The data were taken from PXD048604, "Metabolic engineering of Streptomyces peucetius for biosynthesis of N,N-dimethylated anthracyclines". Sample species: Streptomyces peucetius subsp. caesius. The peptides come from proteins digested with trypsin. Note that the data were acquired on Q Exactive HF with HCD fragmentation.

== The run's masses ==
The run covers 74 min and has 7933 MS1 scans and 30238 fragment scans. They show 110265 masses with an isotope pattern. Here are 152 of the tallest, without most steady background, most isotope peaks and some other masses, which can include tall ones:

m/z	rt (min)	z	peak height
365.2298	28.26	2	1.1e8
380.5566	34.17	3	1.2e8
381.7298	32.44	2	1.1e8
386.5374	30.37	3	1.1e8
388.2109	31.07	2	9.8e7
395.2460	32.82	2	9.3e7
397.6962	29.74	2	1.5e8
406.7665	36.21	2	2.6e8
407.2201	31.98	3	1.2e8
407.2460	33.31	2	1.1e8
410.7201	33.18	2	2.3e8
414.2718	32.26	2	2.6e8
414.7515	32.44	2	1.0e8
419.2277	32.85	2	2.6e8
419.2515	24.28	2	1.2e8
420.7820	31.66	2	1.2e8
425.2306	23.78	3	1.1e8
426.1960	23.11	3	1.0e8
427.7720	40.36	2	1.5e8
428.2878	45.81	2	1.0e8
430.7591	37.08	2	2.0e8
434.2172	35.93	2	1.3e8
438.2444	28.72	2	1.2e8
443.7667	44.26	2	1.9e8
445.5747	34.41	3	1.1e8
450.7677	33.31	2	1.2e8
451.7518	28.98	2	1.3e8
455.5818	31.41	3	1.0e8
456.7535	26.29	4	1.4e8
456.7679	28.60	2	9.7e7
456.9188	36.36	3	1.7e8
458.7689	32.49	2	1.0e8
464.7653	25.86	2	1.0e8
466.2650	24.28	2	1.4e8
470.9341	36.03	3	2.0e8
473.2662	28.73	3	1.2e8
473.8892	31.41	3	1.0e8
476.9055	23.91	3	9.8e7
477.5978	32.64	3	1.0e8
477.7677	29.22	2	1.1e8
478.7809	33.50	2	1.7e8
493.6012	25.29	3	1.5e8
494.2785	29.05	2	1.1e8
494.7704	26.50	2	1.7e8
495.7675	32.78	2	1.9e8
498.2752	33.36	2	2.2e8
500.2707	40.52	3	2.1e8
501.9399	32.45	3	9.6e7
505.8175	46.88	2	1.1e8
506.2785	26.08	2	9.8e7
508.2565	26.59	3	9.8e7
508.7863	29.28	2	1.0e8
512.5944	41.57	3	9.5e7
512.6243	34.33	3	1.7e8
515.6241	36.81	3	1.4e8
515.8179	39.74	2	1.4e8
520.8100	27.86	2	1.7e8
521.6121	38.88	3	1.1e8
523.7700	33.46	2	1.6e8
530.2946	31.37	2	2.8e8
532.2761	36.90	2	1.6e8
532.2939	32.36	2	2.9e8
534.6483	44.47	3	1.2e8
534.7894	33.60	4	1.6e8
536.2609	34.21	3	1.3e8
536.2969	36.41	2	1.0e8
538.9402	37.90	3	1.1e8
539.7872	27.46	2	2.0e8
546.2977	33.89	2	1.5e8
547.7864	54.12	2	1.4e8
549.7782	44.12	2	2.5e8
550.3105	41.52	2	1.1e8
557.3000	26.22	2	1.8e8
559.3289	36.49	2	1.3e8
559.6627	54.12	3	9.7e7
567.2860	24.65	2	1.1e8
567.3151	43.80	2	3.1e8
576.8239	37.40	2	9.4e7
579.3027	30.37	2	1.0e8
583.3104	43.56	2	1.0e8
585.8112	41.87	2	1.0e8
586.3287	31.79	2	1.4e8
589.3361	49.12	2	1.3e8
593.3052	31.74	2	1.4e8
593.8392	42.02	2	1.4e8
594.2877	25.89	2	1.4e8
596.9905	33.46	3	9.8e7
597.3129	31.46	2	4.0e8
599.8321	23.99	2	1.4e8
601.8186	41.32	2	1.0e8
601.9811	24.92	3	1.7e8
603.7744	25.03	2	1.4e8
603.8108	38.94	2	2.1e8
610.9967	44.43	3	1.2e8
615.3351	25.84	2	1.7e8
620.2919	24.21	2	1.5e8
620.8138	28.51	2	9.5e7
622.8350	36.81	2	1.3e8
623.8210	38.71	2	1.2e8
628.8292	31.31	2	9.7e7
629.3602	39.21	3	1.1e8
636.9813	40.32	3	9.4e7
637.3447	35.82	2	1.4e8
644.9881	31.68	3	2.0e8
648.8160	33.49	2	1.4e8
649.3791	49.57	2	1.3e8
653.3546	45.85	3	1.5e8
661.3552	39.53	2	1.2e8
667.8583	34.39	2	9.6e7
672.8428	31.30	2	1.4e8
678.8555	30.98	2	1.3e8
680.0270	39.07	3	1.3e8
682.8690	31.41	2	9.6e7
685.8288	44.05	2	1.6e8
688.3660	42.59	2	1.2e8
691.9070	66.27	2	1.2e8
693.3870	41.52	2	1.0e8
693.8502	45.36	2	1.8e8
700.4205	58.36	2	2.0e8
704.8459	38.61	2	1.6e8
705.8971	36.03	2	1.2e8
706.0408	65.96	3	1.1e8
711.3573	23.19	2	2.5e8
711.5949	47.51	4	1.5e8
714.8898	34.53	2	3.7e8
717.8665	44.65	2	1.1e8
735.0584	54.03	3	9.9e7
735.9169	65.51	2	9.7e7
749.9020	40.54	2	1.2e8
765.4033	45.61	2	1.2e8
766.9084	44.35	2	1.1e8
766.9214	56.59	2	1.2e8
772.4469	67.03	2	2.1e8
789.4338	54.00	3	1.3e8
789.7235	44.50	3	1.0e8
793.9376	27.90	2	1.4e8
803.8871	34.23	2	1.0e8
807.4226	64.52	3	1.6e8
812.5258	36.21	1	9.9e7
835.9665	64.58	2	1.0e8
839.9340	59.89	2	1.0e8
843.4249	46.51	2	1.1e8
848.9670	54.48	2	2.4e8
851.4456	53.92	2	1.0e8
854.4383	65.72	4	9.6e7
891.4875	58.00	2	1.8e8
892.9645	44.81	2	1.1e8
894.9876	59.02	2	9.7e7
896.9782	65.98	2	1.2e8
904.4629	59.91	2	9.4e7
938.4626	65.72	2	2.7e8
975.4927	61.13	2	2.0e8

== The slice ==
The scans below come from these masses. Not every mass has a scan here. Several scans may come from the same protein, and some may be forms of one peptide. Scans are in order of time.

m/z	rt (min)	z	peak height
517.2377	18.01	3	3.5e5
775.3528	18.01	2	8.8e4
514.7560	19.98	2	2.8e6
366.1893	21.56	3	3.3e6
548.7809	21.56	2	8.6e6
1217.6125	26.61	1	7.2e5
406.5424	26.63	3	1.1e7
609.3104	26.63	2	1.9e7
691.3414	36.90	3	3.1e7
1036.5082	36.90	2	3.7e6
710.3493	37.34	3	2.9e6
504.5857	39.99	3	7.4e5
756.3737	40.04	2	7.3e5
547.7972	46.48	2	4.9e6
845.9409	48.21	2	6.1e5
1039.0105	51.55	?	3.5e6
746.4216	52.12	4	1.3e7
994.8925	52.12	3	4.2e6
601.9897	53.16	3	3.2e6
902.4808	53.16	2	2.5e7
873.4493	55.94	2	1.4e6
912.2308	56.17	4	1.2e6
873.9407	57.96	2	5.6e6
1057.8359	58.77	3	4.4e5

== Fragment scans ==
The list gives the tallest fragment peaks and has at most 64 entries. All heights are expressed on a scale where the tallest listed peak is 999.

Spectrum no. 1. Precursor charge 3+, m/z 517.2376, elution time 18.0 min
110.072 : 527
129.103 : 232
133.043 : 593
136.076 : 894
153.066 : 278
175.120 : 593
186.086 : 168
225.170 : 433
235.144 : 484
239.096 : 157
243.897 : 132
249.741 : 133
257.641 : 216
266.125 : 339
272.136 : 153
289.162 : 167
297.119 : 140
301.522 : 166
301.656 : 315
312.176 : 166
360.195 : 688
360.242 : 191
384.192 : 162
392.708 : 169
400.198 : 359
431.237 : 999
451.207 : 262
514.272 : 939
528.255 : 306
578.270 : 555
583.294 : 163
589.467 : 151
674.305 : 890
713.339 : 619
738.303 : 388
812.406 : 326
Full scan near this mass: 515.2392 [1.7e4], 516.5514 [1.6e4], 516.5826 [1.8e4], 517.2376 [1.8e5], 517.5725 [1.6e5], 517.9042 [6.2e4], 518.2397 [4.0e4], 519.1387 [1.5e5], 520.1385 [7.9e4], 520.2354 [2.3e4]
Interpreted peaks: y1 +R (175.120), y2 +N (289.162), y3 +A (360.195), y4 +A (431.237), y5 +M[Oxidation] (578.270), y6 +C[Carbamidomethyl] (738.303), b3 +YVH (400.198), b4 +Q (528.255), b6 +GQ (713.339), b7 +V (812.406), y2-NH3 (272.136), y5-CH4SO (514.272), y6-CH4SO (674.305), a2 (235.144), int QG (186.086), int HQ (266.125), int HQGQ (451.207), immonium H (110.072), immonium C(cam) (133.043), immonium Y (136.076)
Best match: YVHQGQVC[Carbamidomethyl]M[Oxidation]AANR (confidence 0.99)
Protein: Aldehyde dehydrogenase family protein (OGH68_20345, A0ABY6I9A5)

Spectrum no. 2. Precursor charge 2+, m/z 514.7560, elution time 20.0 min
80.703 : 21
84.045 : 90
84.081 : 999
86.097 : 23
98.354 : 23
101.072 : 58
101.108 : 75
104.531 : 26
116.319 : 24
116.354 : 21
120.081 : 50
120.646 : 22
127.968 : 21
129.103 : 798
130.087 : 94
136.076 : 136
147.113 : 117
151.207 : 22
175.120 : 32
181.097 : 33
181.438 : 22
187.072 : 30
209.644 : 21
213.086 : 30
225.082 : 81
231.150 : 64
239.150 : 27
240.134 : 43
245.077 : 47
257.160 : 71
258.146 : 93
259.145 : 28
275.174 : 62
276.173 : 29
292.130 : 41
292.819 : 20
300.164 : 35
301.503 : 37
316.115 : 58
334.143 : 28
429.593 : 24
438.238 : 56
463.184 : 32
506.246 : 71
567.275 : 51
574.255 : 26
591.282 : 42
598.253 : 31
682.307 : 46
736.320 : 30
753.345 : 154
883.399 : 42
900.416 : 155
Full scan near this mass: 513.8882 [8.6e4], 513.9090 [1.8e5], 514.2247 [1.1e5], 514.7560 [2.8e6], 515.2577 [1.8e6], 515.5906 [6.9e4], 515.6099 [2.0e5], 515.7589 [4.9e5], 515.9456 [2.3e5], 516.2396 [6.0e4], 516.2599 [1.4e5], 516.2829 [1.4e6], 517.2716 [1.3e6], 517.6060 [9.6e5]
Interpreted peaks: y1 +K (147.113), y2 +Q (275.174), y3 +Y (438.238), y4 +E (567.275), y5 +D (682.307), y6 +A (753.345), y7 +F (900.416), b2 +KF (276.173), b5 +ADE (591.282), y1-H2O (129.103), y1-NH3 (130.087), y2-NH3 (258.146), y6-NH3 (736.320), y7-NH3 (883.399), b2-NH3 (259.145), b5-NH3 (574.255), a1 (101.108), precursor-NH3(2+) (506.246), int ADE (316.115), int FAD (334.143), int FADE (463.184), immonium E-H2O (84.045), immonium K-NH3 (84.081), immonium Q (101.072), immonium F (120.081), immonium Y (136.076)
Best match: KFADEYQK (confidence 0.99)

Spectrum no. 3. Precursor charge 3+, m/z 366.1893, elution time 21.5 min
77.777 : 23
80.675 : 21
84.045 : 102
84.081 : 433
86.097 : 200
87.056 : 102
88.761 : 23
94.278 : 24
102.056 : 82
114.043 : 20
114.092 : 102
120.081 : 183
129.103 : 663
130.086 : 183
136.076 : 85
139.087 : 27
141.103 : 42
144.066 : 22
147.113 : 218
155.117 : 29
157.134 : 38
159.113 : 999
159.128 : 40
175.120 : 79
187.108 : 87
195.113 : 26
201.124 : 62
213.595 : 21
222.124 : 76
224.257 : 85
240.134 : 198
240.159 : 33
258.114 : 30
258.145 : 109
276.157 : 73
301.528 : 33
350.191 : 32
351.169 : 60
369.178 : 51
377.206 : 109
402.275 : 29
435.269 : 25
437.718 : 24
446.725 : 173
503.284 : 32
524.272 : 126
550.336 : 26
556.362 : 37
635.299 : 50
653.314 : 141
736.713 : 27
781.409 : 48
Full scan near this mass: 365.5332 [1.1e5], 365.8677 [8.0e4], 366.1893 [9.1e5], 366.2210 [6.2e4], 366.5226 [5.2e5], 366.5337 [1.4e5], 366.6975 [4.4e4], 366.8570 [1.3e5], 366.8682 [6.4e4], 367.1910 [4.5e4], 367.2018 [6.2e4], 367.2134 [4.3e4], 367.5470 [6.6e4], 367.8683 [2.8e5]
Interpreted peaks: y1 +K (147.113), y2 +E (276.157), y3 +T (377.206), y4 +F (524.272), y5 +E (653.314), y6 +K (781.409), b2 +SV (187.108), y1-H2O (129.103), y1-NH3 (130.086), y2-H2O (258.145), y5-H2O (635.299), y7-H2O(2+) (446.725), a2 (159.113), immonium E-H2O (84.045), immonium K-NH3 (84.081), immonium E (102.056), immonium F (120.081)
Best match: SVEKEFTEK (confidence 0.99)
Protein: Aldehyde dehydrogenase family protein (OGH68_20345, A0ABY6I9A5)

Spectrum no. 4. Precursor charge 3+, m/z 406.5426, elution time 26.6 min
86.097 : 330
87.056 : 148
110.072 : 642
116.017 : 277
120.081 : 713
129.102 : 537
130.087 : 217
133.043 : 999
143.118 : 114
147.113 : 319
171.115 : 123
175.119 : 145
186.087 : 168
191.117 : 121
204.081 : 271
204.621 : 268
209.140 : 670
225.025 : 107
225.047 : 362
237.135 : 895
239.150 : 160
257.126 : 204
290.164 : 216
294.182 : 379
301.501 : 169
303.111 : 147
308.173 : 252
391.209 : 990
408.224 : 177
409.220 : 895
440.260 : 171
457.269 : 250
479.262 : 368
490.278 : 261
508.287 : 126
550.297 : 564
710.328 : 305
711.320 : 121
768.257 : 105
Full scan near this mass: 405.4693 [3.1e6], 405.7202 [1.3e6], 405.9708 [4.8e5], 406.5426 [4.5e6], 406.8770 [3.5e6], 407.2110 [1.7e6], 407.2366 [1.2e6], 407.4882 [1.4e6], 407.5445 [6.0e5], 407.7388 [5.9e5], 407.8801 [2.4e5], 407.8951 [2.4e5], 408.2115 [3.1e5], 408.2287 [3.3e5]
Interpreted peaks: y1 +K (147.113), y2 +F (294.182), y3 +N (408.224), y4 +A (479.262), y5 +A (550.297), y6 +C[Carbamidomethyl] (710.328), b2 +HV (237.135), b3 +A (308.173), b4 +T (409.220), b5 +V (508.287), y1-H2O (129.102), y1-NH3 (130.087), b3-H2O (290.164), b4-H2O (391.209), b5-H2O (490.278), a2 (209.140), int VA-CO (143.118), int VA (171.115), int AN (186.087), int AAN (257.126), int C[Carbamidomethyl]AA (303.111), immonium N (87.056), immonium H (110.072), immonium F (120.081), immonium C(cam) (133.043)
Best match: HVATVC[Carbamidomethyl]AANFK (confidence 0.99)
Protein: Aldehyde dehydrogenase family protein (OGH68_20345, A0ABY6I9A5)

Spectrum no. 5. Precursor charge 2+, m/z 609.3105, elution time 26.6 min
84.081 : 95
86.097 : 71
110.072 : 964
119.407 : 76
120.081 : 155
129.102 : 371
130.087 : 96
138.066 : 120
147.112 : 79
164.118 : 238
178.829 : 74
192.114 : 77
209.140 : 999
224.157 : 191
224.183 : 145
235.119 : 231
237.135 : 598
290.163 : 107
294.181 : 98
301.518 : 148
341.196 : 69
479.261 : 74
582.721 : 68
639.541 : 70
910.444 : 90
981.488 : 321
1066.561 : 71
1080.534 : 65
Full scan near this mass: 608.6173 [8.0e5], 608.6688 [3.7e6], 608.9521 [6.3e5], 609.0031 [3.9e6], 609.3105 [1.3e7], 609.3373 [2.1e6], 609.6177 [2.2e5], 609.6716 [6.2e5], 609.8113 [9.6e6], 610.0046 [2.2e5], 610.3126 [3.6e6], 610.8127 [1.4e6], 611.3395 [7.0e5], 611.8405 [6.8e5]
Same neutral mass as scan 4, at another charge and at about the same time. Shared peaks include that scan's b2, y1, y2 and y4.
Interpreted peaks: y1 +K (147.112), y2 +F (294.181), y4 +AN (479.261), y8 (910.444), y9 +A (981.488), b2 +HV (237.135), y1-H2O (129.102), y1-NH3 (130.087), b3-H2O (290.163), a2 (209.140), immonium K-NH3 (84.081), immonium H (110.072), immonium F (120.081)
Best match: HVATVC[Carbamidomethyl]AANFK (confidence 0.99)
Protein: Aldehyde dehydrogenase family protein (OGH68_20345, A0ABY6I9A5)

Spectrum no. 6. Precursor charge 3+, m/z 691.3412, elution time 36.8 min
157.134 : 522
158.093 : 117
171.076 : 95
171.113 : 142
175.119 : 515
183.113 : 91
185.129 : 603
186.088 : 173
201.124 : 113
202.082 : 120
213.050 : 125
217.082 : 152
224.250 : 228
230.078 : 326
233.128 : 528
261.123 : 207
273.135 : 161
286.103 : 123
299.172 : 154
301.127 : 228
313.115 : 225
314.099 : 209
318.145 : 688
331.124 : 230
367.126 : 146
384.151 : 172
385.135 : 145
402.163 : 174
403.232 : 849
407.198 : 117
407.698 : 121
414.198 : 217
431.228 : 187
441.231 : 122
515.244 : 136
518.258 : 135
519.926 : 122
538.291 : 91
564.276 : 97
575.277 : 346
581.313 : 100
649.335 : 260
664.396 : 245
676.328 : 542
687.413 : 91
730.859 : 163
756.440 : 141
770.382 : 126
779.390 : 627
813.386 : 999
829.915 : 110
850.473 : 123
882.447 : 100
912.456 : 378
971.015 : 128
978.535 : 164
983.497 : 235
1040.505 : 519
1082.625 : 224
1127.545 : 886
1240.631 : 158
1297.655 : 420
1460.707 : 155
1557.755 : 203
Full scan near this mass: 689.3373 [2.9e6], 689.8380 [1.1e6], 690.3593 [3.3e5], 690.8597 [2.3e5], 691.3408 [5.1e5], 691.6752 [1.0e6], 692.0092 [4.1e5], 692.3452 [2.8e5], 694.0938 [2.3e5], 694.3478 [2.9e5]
Interpreted peaks: y1 +R (175.119), y3 +VE (403.232), y4 +D (518.258), y5 +G (575.277), y6 +T (676.328), y7 +H (813.386), y7(2+) (407.198), y8 +V (912.456), y9 +A (983.497), y10 +G (1040.505), y11 +S (1127.545), y11(2+) (564.276), y12 +L (1240.631), y13 +G (1297.655), y13(2+) (649.335), y14 +Y (1460.707), y14(2+) (730.859), y15 +P (1557.755), y15(2+) (779.390), y16(2+) +T (829.915), b2 +IA (185.129), b3 +N (299.172), b4 +D (414.198), b5 +T (515.244), y1-NH3 (158.093), y15-H2O(2+) (770.382), a2 (157.134), int GL (171.113), int LS-H2O (183.113), int AN (186.088), int LS (201.124), int ND-CO (202.082), int DT (217.082), int ND (230.078), int PY-CO (233.128), int PY (261.123), int NDT-H2O (313.115), int PYG (318.145), int NDT (331.124), int ANDT (402.163), int PYGL (431.228), y7(2+) 13C (407.698)
Best match: IANDTPYGLSGAVHTGDVER (confidence 0.99)
Protein: Aldehyde dehydrogenase family protein (OGH68_20345, A0ABY6I9A5)

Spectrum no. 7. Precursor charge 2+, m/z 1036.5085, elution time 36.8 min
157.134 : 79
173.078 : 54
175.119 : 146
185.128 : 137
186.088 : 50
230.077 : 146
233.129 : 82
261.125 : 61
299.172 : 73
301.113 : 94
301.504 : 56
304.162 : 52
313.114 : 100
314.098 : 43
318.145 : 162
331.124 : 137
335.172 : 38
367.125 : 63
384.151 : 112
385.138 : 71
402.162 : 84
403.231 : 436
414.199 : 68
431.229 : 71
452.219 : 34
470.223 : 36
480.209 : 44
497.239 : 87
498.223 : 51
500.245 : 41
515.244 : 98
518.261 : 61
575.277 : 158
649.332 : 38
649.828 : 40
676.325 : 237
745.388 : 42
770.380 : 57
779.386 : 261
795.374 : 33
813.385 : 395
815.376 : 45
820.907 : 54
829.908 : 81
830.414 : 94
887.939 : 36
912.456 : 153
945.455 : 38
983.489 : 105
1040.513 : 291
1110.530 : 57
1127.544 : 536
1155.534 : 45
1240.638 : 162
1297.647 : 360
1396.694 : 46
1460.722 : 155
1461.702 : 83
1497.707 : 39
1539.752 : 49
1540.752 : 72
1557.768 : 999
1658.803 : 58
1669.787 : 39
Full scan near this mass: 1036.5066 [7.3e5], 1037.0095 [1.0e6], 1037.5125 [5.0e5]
The same neutral mass as scan 6, at another charge and at about the same time. Recurring here: that scan's y11, y12, y13, y13(2+), y14, y15, y15(2+) and y16(2+).
Interpreted peaks: y1 +R (175.119), y2 +E (304.162), y3 +V (403.231), y4 +D (518.261), y5 +G (575.277), y6 +T (676.325), y7 +H (813.385), y8 +V (912.456), y9 +A (983.489), y10 +G (1040.513), y11 +S (1127.544), y12 +L (1240.638), y13 +G (1297.647), y13(2+) (649.332), y14 +Y (1460.722), y15 +P (1557.768), y15(2+) (779.386), y16 +T (1658.803), y16(2+) (829.908), b2 +IA (185.128), b3 +N (299.172), b4 +D (414.199), b5 +T (515.244), b9 (945.455), b14 (1396.694), b17 +TGD (1669.787), y4-H2O (500.245), y7-H2O (795.374), y11-NH3 (1110.530), y15-H2O (1539.752), y15-NH3 (1540.752), y15-H2O(2+) (770.380), y16-H2O(2+) (820.907), b5-H2O (497.239), b5-NH3 (498.223), a2 (157.134), int AN (186.088), int ND (230.077), int PY-CO (233.129), int PY (261.125), int AND (301.113), int NDT-H2O (313.114), int PYG (318.145), int NDT (331.124), int ANDT (402.162), int PYGL (431.229), y13(2+) 13C (649.828), y16(2+) 13C (830.414)
Best match: IANDTPYGLSGAVHTGDVER (confidence 0.99)
Protein: Aldehyde dehydrogenase family protein (OGH68_20345, A0ABY6I9A5)

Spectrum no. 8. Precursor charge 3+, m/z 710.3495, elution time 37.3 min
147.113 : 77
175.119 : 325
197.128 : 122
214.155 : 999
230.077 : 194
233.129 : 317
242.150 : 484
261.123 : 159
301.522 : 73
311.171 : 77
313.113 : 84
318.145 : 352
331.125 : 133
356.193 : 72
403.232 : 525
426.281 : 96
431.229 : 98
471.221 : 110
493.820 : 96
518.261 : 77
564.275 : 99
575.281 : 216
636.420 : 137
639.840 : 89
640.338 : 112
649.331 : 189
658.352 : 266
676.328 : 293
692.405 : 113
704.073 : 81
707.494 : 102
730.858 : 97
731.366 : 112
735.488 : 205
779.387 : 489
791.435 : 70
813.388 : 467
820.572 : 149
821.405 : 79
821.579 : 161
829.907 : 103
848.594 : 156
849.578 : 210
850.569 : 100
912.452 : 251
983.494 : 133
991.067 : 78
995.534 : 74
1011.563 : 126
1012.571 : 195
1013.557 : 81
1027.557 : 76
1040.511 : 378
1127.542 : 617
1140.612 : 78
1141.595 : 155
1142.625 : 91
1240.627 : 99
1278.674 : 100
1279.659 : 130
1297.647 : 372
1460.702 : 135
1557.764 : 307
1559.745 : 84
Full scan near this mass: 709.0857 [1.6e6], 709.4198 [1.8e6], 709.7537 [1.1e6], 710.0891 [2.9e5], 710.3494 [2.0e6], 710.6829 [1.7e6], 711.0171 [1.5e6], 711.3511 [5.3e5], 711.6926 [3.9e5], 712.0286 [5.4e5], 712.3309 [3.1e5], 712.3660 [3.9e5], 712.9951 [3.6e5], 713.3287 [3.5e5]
Relative to scan 7, this peptide measures about 57.02 Da heavier. Recurring here: that scan's y11, y12, y13, y13(2+), y14, y15, y15(2+) and y16(2+). Moved by the same mass: that scan's b2 to 242.150, b3 to 356.193, b4 to 471.221.
Interpreted peaks: y1 +R (175.119), y3 +VE (403.232), y4 +D (518.261), y5 +G (575.281), y6 +T (676.328), y7 +H (813.388), y8 +V (912.452), y9 +A (983.494), y10 +G (1040.511), y11 +S (1127.542), y11(2+) (564.275), y12 +L (1240.627), y13 +G (1297.647), y13(2+) (649.331), y14 +Y (1460.702), y14(2+) (730.858), y15 +P (1557.764), y15(2+) (779.387), y16(2+) +T (829.907), b2 +[Carbamidomethyl]-IA (242.150), b3 +N (356.193), b4 +D (471.221), y16-NH3(2+) (821.405), a2 (214.155), int ND (230.077), int PY-CO (233.129), int PY (261.123), int NDT-H2O (313.113), int PYG (318.145), int NDT (331.125), int PYGL (431.229), y14(2+) 13C (731.366)
Best match: [Carbamidomethyl]-IANDTPYGLSGAVHTGDVER (confidence 0.65)
Protein: Aldehyde dehydrogenase family protein (OGH68_20345, A0ABY6I9A5), if the peptide is right

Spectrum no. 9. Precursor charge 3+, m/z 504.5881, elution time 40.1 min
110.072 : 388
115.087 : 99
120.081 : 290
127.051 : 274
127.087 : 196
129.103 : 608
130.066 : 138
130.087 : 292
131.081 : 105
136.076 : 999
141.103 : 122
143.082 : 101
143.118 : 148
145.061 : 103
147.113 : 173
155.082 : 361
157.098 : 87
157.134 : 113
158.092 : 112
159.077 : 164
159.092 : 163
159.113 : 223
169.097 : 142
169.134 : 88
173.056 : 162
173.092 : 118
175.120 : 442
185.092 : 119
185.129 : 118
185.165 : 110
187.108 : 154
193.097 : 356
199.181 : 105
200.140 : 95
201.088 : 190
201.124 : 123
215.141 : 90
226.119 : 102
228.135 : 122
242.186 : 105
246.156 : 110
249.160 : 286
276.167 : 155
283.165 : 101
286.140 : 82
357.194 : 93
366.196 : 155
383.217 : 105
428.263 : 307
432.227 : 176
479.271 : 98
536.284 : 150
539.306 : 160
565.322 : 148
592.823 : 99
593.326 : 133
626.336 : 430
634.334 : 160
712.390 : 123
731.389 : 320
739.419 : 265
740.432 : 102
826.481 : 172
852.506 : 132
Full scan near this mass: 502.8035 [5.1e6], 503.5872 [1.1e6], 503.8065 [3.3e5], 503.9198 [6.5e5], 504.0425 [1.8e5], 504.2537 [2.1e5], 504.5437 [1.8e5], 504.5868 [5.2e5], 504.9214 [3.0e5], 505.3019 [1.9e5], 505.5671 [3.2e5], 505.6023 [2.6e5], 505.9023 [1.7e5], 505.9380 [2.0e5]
Interpreted peaks: y1 +R (175.120), y2 +A (246.156), y3 +H (383.217), y5 +GV (539.306), y6 +S (626.336), y7 +L (739.419), y8 +L (852.506), b2 +GD (173.056), y1-NH3 (158.092), a2 (145.061), immonium H (110.072)
Best match: GDESAAELLSGVHAR (confidence 0.99)

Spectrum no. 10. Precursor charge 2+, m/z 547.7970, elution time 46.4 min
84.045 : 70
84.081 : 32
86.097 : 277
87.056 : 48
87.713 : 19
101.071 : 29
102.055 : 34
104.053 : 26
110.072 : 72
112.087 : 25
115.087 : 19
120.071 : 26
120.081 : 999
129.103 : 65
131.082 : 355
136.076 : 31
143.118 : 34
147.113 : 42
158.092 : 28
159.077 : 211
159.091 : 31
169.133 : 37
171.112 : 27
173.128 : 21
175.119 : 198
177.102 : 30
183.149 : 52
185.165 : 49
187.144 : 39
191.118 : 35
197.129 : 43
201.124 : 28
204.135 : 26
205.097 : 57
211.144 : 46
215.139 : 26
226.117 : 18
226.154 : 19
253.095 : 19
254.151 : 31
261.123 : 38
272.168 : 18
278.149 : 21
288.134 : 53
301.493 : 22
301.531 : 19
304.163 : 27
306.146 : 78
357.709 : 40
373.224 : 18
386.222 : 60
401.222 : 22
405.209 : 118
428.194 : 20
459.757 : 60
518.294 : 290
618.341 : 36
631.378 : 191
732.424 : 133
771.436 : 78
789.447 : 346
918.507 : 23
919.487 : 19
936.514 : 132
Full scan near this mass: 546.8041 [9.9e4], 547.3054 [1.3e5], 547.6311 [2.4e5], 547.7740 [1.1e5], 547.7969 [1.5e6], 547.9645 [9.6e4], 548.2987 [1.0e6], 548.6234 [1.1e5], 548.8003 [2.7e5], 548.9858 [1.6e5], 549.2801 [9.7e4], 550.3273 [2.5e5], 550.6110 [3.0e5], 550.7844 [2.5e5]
Interpreted peaks: y1 +R (175.119), y2 +E (304.163), y3 +T (405.209), y4 +L (518.294), y5 +L (631.378), y6 +T (732.424), y7 +G (789.447), y8 +F (936.514), b2 +SA (159.077), b3 +F (306.146), y1-NH3 (158.092), y6-H2O(2+) (357.709), y7-H2O (771.436), y7-H2O(2+) (386.222), y8-H2O (918.507), y8-NH3 (919.487), y8-H2O(2+) (459.757), b3-H2O (288.134), a2 (131.082), a3 (278.149), int FG-CO (177.102), int TL-CO (187.144), int TL-H2O (197.129), int FG (205.097), int TL (215.139), immonium E-H2O (84.045), immonium L/I (86.097), immonium E (102.055), immonium R-NH3 (112.087), immonium F (120.081)
Best match: SAFGTLLTER (confidence 0.99)

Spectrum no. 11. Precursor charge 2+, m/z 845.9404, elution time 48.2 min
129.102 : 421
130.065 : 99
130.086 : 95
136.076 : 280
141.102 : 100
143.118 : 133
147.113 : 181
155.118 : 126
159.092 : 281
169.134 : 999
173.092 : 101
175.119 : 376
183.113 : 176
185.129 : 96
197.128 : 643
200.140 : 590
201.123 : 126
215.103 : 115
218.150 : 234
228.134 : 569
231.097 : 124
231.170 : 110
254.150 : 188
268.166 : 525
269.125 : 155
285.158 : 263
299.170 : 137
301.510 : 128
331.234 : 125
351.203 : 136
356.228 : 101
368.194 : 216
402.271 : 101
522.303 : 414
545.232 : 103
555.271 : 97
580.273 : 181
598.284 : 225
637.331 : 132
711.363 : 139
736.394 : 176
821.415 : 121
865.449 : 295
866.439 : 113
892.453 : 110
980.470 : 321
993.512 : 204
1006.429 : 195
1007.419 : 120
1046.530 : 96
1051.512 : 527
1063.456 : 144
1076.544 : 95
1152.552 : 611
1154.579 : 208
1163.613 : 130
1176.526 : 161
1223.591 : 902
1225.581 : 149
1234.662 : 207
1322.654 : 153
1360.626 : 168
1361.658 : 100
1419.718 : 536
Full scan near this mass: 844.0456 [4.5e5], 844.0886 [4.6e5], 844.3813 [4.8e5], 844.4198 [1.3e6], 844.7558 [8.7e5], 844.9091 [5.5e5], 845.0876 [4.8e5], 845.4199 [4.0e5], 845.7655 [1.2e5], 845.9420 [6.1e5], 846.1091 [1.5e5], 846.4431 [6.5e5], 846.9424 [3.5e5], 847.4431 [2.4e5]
Interpreted peaks: y1 +R (175.119), y4 +LAY (522.303), y5 +D (637.331), y6 +V (736.394), y7 +E (865.449), y8 +D (980.470), y9 +A (1051.512), y10 +T (1152.552), y11 +A (1223.591), y12 +V (1322.654), y13 +P (1419.718), b3-H2O (254.150), b4-H2O (351.203), int PVA (268.166), immonium Y (136.076)
Best match: ASIPVATADEVDLAYR (confidence 0.98)
Protein: Aldehyde dehydrogenase family protein (OGH68_20345, A0ABY6I9A5)

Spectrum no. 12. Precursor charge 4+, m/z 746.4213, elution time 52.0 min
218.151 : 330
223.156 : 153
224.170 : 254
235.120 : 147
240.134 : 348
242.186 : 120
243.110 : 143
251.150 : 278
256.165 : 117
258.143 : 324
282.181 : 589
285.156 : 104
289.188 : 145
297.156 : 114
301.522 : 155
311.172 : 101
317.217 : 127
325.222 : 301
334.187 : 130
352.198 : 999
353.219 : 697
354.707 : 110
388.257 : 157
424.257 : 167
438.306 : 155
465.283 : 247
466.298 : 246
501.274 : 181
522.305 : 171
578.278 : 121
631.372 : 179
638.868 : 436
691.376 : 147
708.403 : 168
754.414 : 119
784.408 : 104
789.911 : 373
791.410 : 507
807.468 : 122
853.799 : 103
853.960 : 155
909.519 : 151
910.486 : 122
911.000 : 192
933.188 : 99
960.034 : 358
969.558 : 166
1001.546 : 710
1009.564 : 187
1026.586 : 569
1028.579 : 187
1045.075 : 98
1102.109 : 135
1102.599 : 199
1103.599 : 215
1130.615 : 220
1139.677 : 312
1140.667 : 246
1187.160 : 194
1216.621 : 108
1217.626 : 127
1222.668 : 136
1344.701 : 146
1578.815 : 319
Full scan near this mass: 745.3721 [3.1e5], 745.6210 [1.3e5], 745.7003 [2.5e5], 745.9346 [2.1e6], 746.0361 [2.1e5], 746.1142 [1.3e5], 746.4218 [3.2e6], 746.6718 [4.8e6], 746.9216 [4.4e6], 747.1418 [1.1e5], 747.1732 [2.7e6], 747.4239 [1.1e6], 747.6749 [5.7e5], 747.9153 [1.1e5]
Interpreted peaks: y2 +AK (218.151), y3 +V (317.217), y7 (631.372), y8 +C[Carbamidomethyl] (791.410), y10 +PI (1001.546), y10(2+) (501.274), y11 +T (1102.599), y12 +N (1216.621), y13 +Q (1344.701), y15 +PH (1578.815), y15(2+) (789.911), y16(2+) +K (853.960), y17(2+) +L (910.486), y18(2+) +V (960.034), y19(2+) +V (1009.564), y20(2+) +A (1045.075), y21(2+) +N (1102.109), y22(2+) +G (1130.615), y23(2+) +L (1187.160), y24(2+) +A (1222.668), b3 +SVA (258.143), b3-H2O (240.134), int GNA (243.110), int ALA (256.165), int PAL (282.181), int LGN (285.156), int APAL (353.219), int VLKP (438.306), y11 13C (1103.599), y12 13C (1217.626)
Best match: SVAPALALGNAVVLKPHQNTPIC[Carbamidomethyl]GGSLVAK (confidence 0.98)
Protein: Aldehyde dehydrogenase family protein (OGH68_20345, A0ABY6I9A5)
Another precursor seems to contribute: TLHLGPEELLVAAK/2 at m/z 745.93, with y3 (289.188), b3 (352.198), y4 (388.257), b4 (465.283), b5 (522.305), y9 (969.558), y10 (1026.586)

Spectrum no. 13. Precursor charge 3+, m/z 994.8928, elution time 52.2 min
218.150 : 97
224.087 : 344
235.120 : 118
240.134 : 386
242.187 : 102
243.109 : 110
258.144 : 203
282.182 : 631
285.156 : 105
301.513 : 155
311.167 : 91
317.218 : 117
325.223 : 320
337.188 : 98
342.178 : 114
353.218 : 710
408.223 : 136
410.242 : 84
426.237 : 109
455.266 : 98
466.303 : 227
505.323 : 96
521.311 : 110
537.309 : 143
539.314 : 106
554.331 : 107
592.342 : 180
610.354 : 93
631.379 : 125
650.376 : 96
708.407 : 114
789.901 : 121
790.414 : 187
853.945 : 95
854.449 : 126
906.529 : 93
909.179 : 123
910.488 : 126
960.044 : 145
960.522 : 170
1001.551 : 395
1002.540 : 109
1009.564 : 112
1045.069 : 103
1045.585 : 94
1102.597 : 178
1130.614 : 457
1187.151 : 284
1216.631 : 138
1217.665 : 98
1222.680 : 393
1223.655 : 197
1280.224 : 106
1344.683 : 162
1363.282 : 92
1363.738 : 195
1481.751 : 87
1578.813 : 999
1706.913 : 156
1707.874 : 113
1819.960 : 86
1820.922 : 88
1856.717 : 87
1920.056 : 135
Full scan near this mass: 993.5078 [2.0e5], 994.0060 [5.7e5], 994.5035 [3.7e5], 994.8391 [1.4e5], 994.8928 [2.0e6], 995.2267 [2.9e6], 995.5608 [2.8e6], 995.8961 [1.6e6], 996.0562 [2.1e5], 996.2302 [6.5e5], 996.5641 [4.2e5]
Same neutral mass as scan 12, at another charge and at about the same time. Shared peaks include scan 12's y16(2+), y17(2+), y18(2+), y19(2+), y20(2+), y22(2+), y23(2+) and y24(2+).
Interpreted peaks: y2 +AK (218.150), y3 +V (317.218), y7 (631.379), y10 +PIC[Carbamidomethyl] (1001.551), y11 +T (1102.597), y12 +N (1216.631), y13 +Q (1344.683), y14 +H (1481.751), y15 +P (1578.813), y15(2+) (789.901), y16 +K (1706.913), y16(2+) (853.945), y17 +L (1819.960), y17(2+) (910.488), y18(2+) +V (960.044), y19(2+) +V (1009.564), y20(2+) +A (1045.069), y22(2+) +GN (1130.614), y23(2+) +L (1187.151), y24(2+) +A (1222.680), y27(2+) +PAL (1363.282), y27(3+) (909.179), b3 +SVA (258.144), b5 +PA (426.237), b6 +L (539.314), b7 +A (610.354), b3-H2O (240.134), b4-H2O (337.188), b5-H2O (408.223), b6-H2O (521.311), b7-H2O (592.342), int PH (235.120), int LK (242.187), int QN (243.109), int PAL (282.182), int LGN (285.156), int GNAV (342.178), int APAL (353.218), int PALAL (466.303), y16(2+) 13C (854.449)
Best match: SVAPALALGNAVVLKPHQNTPIC[Carbamidomethyl]GGSLVAK (confidence 0.99)
Protein: Aldehyde dehydrogenase family protein (OGH68_20345, A0ABY6I9A5)

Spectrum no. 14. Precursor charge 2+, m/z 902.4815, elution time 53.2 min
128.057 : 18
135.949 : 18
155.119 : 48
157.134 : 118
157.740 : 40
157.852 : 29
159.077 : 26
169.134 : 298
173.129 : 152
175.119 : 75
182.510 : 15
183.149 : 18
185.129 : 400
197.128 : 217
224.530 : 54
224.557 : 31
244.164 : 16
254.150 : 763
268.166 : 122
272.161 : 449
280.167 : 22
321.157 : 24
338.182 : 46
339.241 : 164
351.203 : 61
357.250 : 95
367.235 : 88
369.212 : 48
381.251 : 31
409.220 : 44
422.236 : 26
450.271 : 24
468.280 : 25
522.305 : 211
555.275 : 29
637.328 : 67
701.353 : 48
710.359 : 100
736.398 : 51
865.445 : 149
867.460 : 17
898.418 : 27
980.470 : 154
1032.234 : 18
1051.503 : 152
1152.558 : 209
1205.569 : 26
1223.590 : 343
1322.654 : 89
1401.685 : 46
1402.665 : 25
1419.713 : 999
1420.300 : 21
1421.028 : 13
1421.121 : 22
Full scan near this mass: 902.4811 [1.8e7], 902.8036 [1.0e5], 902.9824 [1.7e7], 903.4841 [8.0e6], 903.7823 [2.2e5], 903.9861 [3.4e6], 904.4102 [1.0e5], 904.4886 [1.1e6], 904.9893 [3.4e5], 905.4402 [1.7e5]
Relative to scan 11, the neutral mass is about 113.08 Da heavier. Shared peaks include that scan's y6, y7, y8, y9, y10, y11, y12 and y13.
Interpreted peaks: y1 +R (175.119), y2 +Y (338.182), y3 +A (409.220), y4 +L (522.305), y5 +D (637.328), y6 +V (736.398), y7 +E (865.445), y8 +D (980.470), y9 +A (1051.503), y10 +T (1152.558), y11 +A (1223.590), y12 +V (1322.654), y13 +P (1419.713), y13(2+) (710.359), b2 +LA (185.129), b3 +S (272.161), y2-NH3 (321.157), y11-H2O (1205.569), y13-H2O(2+) (701.353), b3-H2O (254.150), b4-H2O (367.235), a2 (157.134), a3 (244.164), int AS (159.077), int PV-CO (169.134), int PV (197.128), int PVA (268.166), int ASIP (369.212), int IPVA (381.251), int PVATAD (555.275)
Best match: LASIPVATADEVDLAYR (confidence 0.99)
Protein: Aldehyde dehydrogenase family protein (OGH68_20345, A0ABY6I9A5)

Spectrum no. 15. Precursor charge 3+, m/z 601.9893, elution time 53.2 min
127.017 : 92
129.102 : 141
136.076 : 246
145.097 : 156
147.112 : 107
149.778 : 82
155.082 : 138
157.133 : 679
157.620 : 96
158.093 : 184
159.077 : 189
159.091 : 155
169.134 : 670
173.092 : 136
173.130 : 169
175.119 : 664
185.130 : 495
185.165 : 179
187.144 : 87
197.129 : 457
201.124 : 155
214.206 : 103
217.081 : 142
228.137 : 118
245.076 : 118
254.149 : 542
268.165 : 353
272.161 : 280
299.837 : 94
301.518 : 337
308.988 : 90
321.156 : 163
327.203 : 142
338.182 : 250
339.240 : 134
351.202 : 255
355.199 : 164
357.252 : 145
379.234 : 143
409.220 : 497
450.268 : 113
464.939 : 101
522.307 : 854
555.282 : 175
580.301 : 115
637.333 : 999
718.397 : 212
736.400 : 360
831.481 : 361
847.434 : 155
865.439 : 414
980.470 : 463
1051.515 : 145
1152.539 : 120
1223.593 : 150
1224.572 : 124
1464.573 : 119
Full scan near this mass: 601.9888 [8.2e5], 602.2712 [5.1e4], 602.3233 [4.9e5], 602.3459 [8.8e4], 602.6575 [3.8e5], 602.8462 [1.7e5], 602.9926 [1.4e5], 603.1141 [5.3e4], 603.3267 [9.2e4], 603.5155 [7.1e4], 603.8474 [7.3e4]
The same neutral mass as scan 14, at another charge and at about the same time. The peaks in common include that scan's y4, y5, y6, y7, y8, y9, y10 and y11.
Interpreted peaks: y1 +R (175.119), y2 +Y (338.182), y3 +A (409.220), y4 +L (522.307), y5 +D (637.333), y6 +V (736.400), y7 +E (865.439), y8 +D (980.470), y9 +A (1051.515), y10 +T (1152.539), y11 +A (1223.593), b2 +LA (185.130), b3 +S (272.161), y1-NH3 (158.093), y2-NH3 (321.156), y6-H2O (718.397), y7-H2O (847.434), b3-H2O (254.149), a2 (157.133), int AT-CO (145.097), int AT-H2O (155.082), int AS (159.077), int PV-CO (169.134), int AT (173.092), int SI-CO (173.130), int PV (197.129), int SI (201.124), int DE-CO (217.081), int DE (245.076), int PVA (268.165), int PVATAD (555.282), immonium Y (136.076)
Best match: LASIPVATADEVDLAYR (confidence 0.99)
Protein: Aldehyde dehydrogenase family protein (OGH68_20345, A0ABY6I9A5)

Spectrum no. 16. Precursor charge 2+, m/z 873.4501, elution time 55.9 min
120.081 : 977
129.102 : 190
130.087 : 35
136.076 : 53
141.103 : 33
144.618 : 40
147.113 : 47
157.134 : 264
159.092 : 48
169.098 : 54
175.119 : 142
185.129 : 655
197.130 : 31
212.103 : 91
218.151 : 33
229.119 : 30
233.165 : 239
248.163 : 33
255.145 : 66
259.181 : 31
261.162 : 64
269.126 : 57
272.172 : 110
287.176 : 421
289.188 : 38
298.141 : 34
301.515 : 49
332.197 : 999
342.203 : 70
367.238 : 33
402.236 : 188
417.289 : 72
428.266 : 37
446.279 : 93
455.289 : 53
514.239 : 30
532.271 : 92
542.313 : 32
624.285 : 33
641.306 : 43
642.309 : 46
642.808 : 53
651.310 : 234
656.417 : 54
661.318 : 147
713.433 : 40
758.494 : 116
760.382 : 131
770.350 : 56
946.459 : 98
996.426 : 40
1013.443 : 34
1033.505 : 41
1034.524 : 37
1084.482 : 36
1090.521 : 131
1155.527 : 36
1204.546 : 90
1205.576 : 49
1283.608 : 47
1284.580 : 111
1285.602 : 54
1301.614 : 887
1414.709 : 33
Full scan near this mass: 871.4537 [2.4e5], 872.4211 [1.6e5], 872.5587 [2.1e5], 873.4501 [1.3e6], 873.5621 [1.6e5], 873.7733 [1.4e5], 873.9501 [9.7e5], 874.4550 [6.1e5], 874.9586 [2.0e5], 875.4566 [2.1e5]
Interpreted peaks: y1 +K (147.113), y2 +A (218.151), y3 +A (289.188), y5 +NE (532.271), y6 +E (661.318), y7 +V (760.382), y8 +W (946.459), y9 +S (1033.505), y10 +G (1090.521), y11 +N (1204.546), y12 +P (1301.614), y12(2+) (651.310), y13 +I (1414.709), b2 +AL (185.129), b3 +F (332.197), y1-H2O (129.102), y1-NH3 (130.087), y12-H2O (1283.608), y12-NH3 (1284.580), y12-H2O(2+) (642.309), y12-NH3(2+) (642.808), a2 (157.134), int PN (212.103), int VE (229.119), int LF-CO (233.165), int LF (261.162), int PNG (269.126), int PNGSWV (641.306), immonium F (120.081), immonium W (159.092)
Best match: ALFIPNGSWVENEAAK (confidence 0.99)

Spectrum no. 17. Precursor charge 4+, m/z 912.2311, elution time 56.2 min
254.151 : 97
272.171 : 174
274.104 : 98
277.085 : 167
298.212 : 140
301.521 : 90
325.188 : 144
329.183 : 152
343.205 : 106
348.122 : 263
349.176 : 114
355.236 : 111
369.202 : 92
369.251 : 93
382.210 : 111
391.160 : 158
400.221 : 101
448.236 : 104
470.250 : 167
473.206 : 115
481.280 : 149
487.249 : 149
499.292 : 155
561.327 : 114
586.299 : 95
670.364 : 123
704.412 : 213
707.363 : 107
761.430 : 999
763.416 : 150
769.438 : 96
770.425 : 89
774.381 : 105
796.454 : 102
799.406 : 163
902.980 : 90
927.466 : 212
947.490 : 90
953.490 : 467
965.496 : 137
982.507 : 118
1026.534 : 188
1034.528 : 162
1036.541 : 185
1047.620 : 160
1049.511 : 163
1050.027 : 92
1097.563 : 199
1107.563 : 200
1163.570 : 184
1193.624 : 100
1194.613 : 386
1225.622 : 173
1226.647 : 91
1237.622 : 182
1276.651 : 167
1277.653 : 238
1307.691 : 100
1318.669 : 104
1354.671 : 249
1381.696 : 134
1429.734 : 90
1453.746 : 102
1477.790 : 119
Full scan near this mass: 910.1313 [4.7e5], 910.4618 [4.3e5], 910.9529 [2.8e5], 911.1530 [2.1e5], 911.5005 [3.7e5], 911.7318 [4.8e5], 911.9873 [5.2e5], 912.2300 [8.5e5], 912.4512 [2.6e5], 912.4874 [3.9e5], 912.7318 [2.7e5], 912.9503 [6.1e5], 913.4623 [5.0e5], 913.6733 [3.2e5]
Interpreted peaks: y6 (761.430), y8 +AD (947.490), y9 +S (1034.528), y10 +E (1163.570), y11 +L (1276.651), y12(2+) +H (707.363), y21(2+) (1193.624), y25(2+) (1429.734), y25(3+) (953.490), y26(3+) +S (982.507), b6 (499.292), b6-H2O (481.280), int SAD (274.104), int VVV (298.212), int GSLA (329.183), int LAAV (355.236), int PPYD (473.206), y11 13C (1277.653)
Best match: VGSLAAVTSPPYDVVVRPDGLHHLESADPYNIVR selected as M+2 (confidence 0.90)

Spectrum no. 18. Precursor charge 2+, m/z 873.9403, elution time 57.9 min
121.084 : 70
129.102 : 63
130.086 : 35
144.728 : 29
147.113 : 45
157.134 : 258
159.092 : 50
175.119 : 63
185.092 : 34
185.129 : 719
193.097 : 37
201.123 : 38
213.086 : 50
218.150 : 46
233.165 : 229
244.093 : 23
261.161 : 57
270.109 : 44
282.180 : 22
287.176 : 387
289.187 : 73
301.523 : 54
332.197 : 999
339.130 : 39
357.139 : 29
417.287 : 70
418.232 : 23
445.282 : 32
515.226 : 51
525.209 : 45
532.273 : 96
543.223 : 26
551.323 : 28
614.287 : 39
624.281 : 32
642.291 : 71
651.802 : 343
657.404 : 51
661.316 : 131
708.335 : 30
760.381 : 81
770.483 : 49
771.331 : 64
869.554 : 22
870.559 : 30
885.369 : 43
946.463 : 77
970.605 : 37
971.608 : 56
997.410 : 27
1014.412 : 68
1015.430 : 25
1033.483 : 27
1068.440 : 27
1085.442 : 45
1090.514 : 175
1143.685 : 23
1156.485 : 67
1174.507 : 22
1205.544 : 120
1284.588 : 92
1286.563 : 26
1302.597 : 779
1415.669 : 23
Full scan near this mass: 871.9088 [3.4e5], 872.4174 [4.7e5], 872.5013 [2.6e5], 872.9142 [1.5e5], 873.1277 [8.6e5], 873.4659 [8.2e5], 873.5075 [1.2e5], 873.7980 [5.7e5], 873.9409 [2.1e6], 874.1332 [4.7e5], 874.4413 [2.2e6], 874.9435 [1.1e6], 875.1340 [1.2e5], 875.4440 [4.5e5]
Compared with scan 16, this peptide measures about 0.98 Da heavier. Recurring here: scan 16's y1, y2, y3, y5, y6, y7, y8 and y10. Shifted by that mass, divided by the ion's charge: that scan's y11 to 1205.544, y12 to 1302.597, y12(2+) to 651.802, y13 to 1415.669.
Interpreted peaks: y1 +K (147.113), y2 +A (218.150), y3 +A (289.187), y4 +E (418.232), y5 +N (532.273), y6 +E (661.316), y7 +V (760.381), y8 +W (946.463), y10 +GS (1090.514), y11 +N[Deamidated] (1205.544), y12 +P (1302.597), y12(2+) (651.802), y13 +I (1415.669), b2 +AL (185.129), b3 +F (332.197), b4 +I (445.282), y1-H2O (129.102), y1-NH3 (130.086), y2-NH3 (201.123), y12-H2O (1284.588), a2 (157.134), a4 (417.287), int PN[Deamidated]-CO (185.092), int PN[Deamidated] (213.086), int LF-CO (233.165), int EN (244.093), int LF (261.161), int PN[Deamidated]G (270.109), int PN[Deamidated]GS (357.139), int PN[Deamidated]GSW (543.223), int PN[Deamidated]GSWV (642.291), immonium W (159.092)
Best match: ALFIPN[Deamidated]GSWVENEAAK (confidence 0.99)

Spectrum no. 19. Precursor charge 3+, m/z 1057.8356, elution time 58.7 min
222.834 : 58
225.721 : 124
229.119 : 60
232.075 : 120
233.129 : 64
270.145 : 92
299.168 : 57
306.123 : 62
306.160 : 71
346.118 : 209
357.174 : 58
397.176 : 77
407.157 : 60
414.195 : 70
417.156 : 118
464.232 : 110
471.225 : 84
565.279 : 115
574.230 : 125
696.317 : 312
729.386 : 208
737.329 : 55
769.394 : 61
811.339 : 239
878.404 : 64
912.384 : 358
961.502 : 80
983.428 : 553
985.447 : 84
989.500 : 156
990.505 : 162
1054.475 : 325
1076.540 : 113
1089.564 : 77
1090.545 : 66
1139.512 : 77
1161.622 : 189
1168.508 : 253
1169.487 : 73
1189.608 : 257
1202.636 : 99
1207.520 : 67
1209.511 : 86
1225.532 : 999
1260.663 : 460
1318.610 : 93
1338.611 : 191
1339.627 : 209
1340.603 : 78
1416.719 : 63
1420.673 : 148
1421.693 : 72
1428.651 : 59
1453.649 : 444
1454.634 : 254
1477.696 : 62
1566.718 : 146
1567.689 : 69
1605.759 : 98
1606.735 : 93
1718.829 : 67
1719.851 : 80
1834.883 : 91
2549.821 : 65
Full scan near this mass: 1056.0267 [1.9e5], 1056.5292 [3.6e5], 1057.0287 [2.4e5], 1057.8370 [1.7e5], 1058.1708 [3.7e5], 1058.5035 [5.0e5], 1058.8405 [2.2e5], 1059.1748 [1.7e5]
Interpreted peaks: y2 +MR (306.160), y4 +SA (464.232), y5 +T (565.279), y6 +M (696.317), y7 +D (811.339), y8 +T (912.384), y9 +A (983.428), y10 +A (1054.475), y11 +N (1168.508), y12 +G (1225.532), y13 +I (1338.611), y14 +D (1453.649), y15 +I (1566.718), b7 (729.386), b9 +PY (989.500), b10 +S (1076.540), b11 +I (1189.608), b12 +A (1260.663), b13 +C[Carbamidomethyl] (1420.673), b14 +G (1477.696), b15 +Q (1605.759), b16 +I (1718.829), y7-H2O(2+) (397.176), y12-H2O (1207.520), b3-H2O (270.145), a9 (961.502), a11 (1161.622), int LD (229.119), int AC[Carbamidomethyl] (232.075), int GQI (299.168), int C[Carbamidomethyl]GQ (346.118), int QID (357.174), int GQID (414.195), int AC[Carbamidomethyl]GQ (417.156), b9 13C (990.505)
Best match: SLSLDGRPYSIAC[Carbamidomethyl]GQIDIGNAATDMTSAMR (confidence 0.99)

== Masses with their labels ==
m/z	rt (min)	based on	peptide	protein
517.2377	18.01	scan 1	YVHQGQVC[Carbamidomethyl]M[Oxidation]AANR	Aldehyde dehydrogenase family protein (A0ABY6I9A5)
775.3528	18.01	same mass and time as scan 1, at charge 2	YVHQGQVC[Carbamidomethyl]M[Oxidation]AANR	Aldehyde dehydrogenase family protein (A0ABY6I9A5)
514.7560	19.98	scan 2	KFADEYQK	-
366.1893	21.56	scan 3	SVEKEFTEK	Aldehyde dehydrogenase family protein (A0ABY6I9A5)
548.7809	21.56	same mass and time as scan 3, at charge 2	SVEKEFTEK	Aldehyde dehydrogenase family protein (A0ABY6I9A5)
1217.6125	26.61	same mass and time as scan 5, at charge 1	HVATVC[Carbamidomethyl]AANFK	Aldehyde dehydrogenase family protein (A0ABY6I9A5)
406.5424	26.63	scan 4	HVATVC[Carbamidomethyl]AANFK	Aldehyde dehydrogenase family protein (A0ABY6I9A5)
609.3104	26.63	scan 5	HVATVC[Carbamidomethyl]AANFK	Aldehyde dehydrogenase family protein (A0ABY6I9A5)
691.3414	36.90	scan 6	IANDTPYGLSGAVHTGDVER	Aldehyde dehydrogenase family protein (A0ABY6I9A5)
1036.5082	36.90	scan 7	IANDTPYGLSGAVHTGDVER	Aldehyde dehydrogenase family protein (A0ABY6I9A5)
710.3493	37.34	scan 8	[Carbamidomethyl]-IANDTPYGLSGAVHTGDVER (uncertain)	Aldehyde dehydrogenase family protein (A0ABY6I9A5), if the peptide is right
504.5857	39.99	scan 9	GDESAAELLSGVHAR	-
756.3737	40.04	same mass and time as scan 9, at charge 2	GDESAAELLSGVHAR	-
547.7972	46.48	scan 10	SAFGTLLTER	-
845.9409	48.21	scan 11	ASIPVATADEVDLAYR	Aldehyde dehydrogenase family protein (A0ABY6I9A5)
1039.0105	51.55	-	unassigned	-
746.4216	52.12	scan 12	SVAPALALGNAVVLKPHQNTPIC[Carbamidomethyl]GGSLVAK	Aldehyde dehydrogenase family protein (A0ABY6I9A5)
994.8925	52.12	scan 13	SVAPALALGNAVVLKPHQNTPIC[Carbamidomethyl]GGSLVAK	Aldehyde dehydrogenase family protein (A0ABY6I9A5)
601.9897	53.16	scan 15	LASIPVATADEVDLAYR	Aldehyde dehydrogenase family protein (A0ABY6I9A5)
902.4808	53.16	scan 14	LASIPVATADEVDLAYR	Aldehyde dehydrogenase family protein (A0ABY6I9A5)
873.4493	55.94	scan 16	ALFIPNGSWVENEAAK	-
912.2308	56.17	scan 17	VGSLAAVTSPPYDVVVRPDGLHHLESADPYNIVR selected as M+2	-
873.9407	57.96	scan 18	ALFIPN[Deamidated]GSWVENEAAK	-
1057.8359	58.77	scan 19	SLSLDGRPYSIAC[Carbamidomethyl]GQIDIGNAATDMTSAMR	-

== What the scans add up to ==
- Scans 1, 3, 4, 5, 6, 7, 11, 12, 13, 14 and 15: 7 peptides of Aldehyde dehydrogenase family protein (OGH68_20345, A0ABY6I9A5). These scans cover residues 36-52, 163-192, 238-248, 280-292, 298-306 and 401-420 of its 485 residues. Scan 8 may belong here too.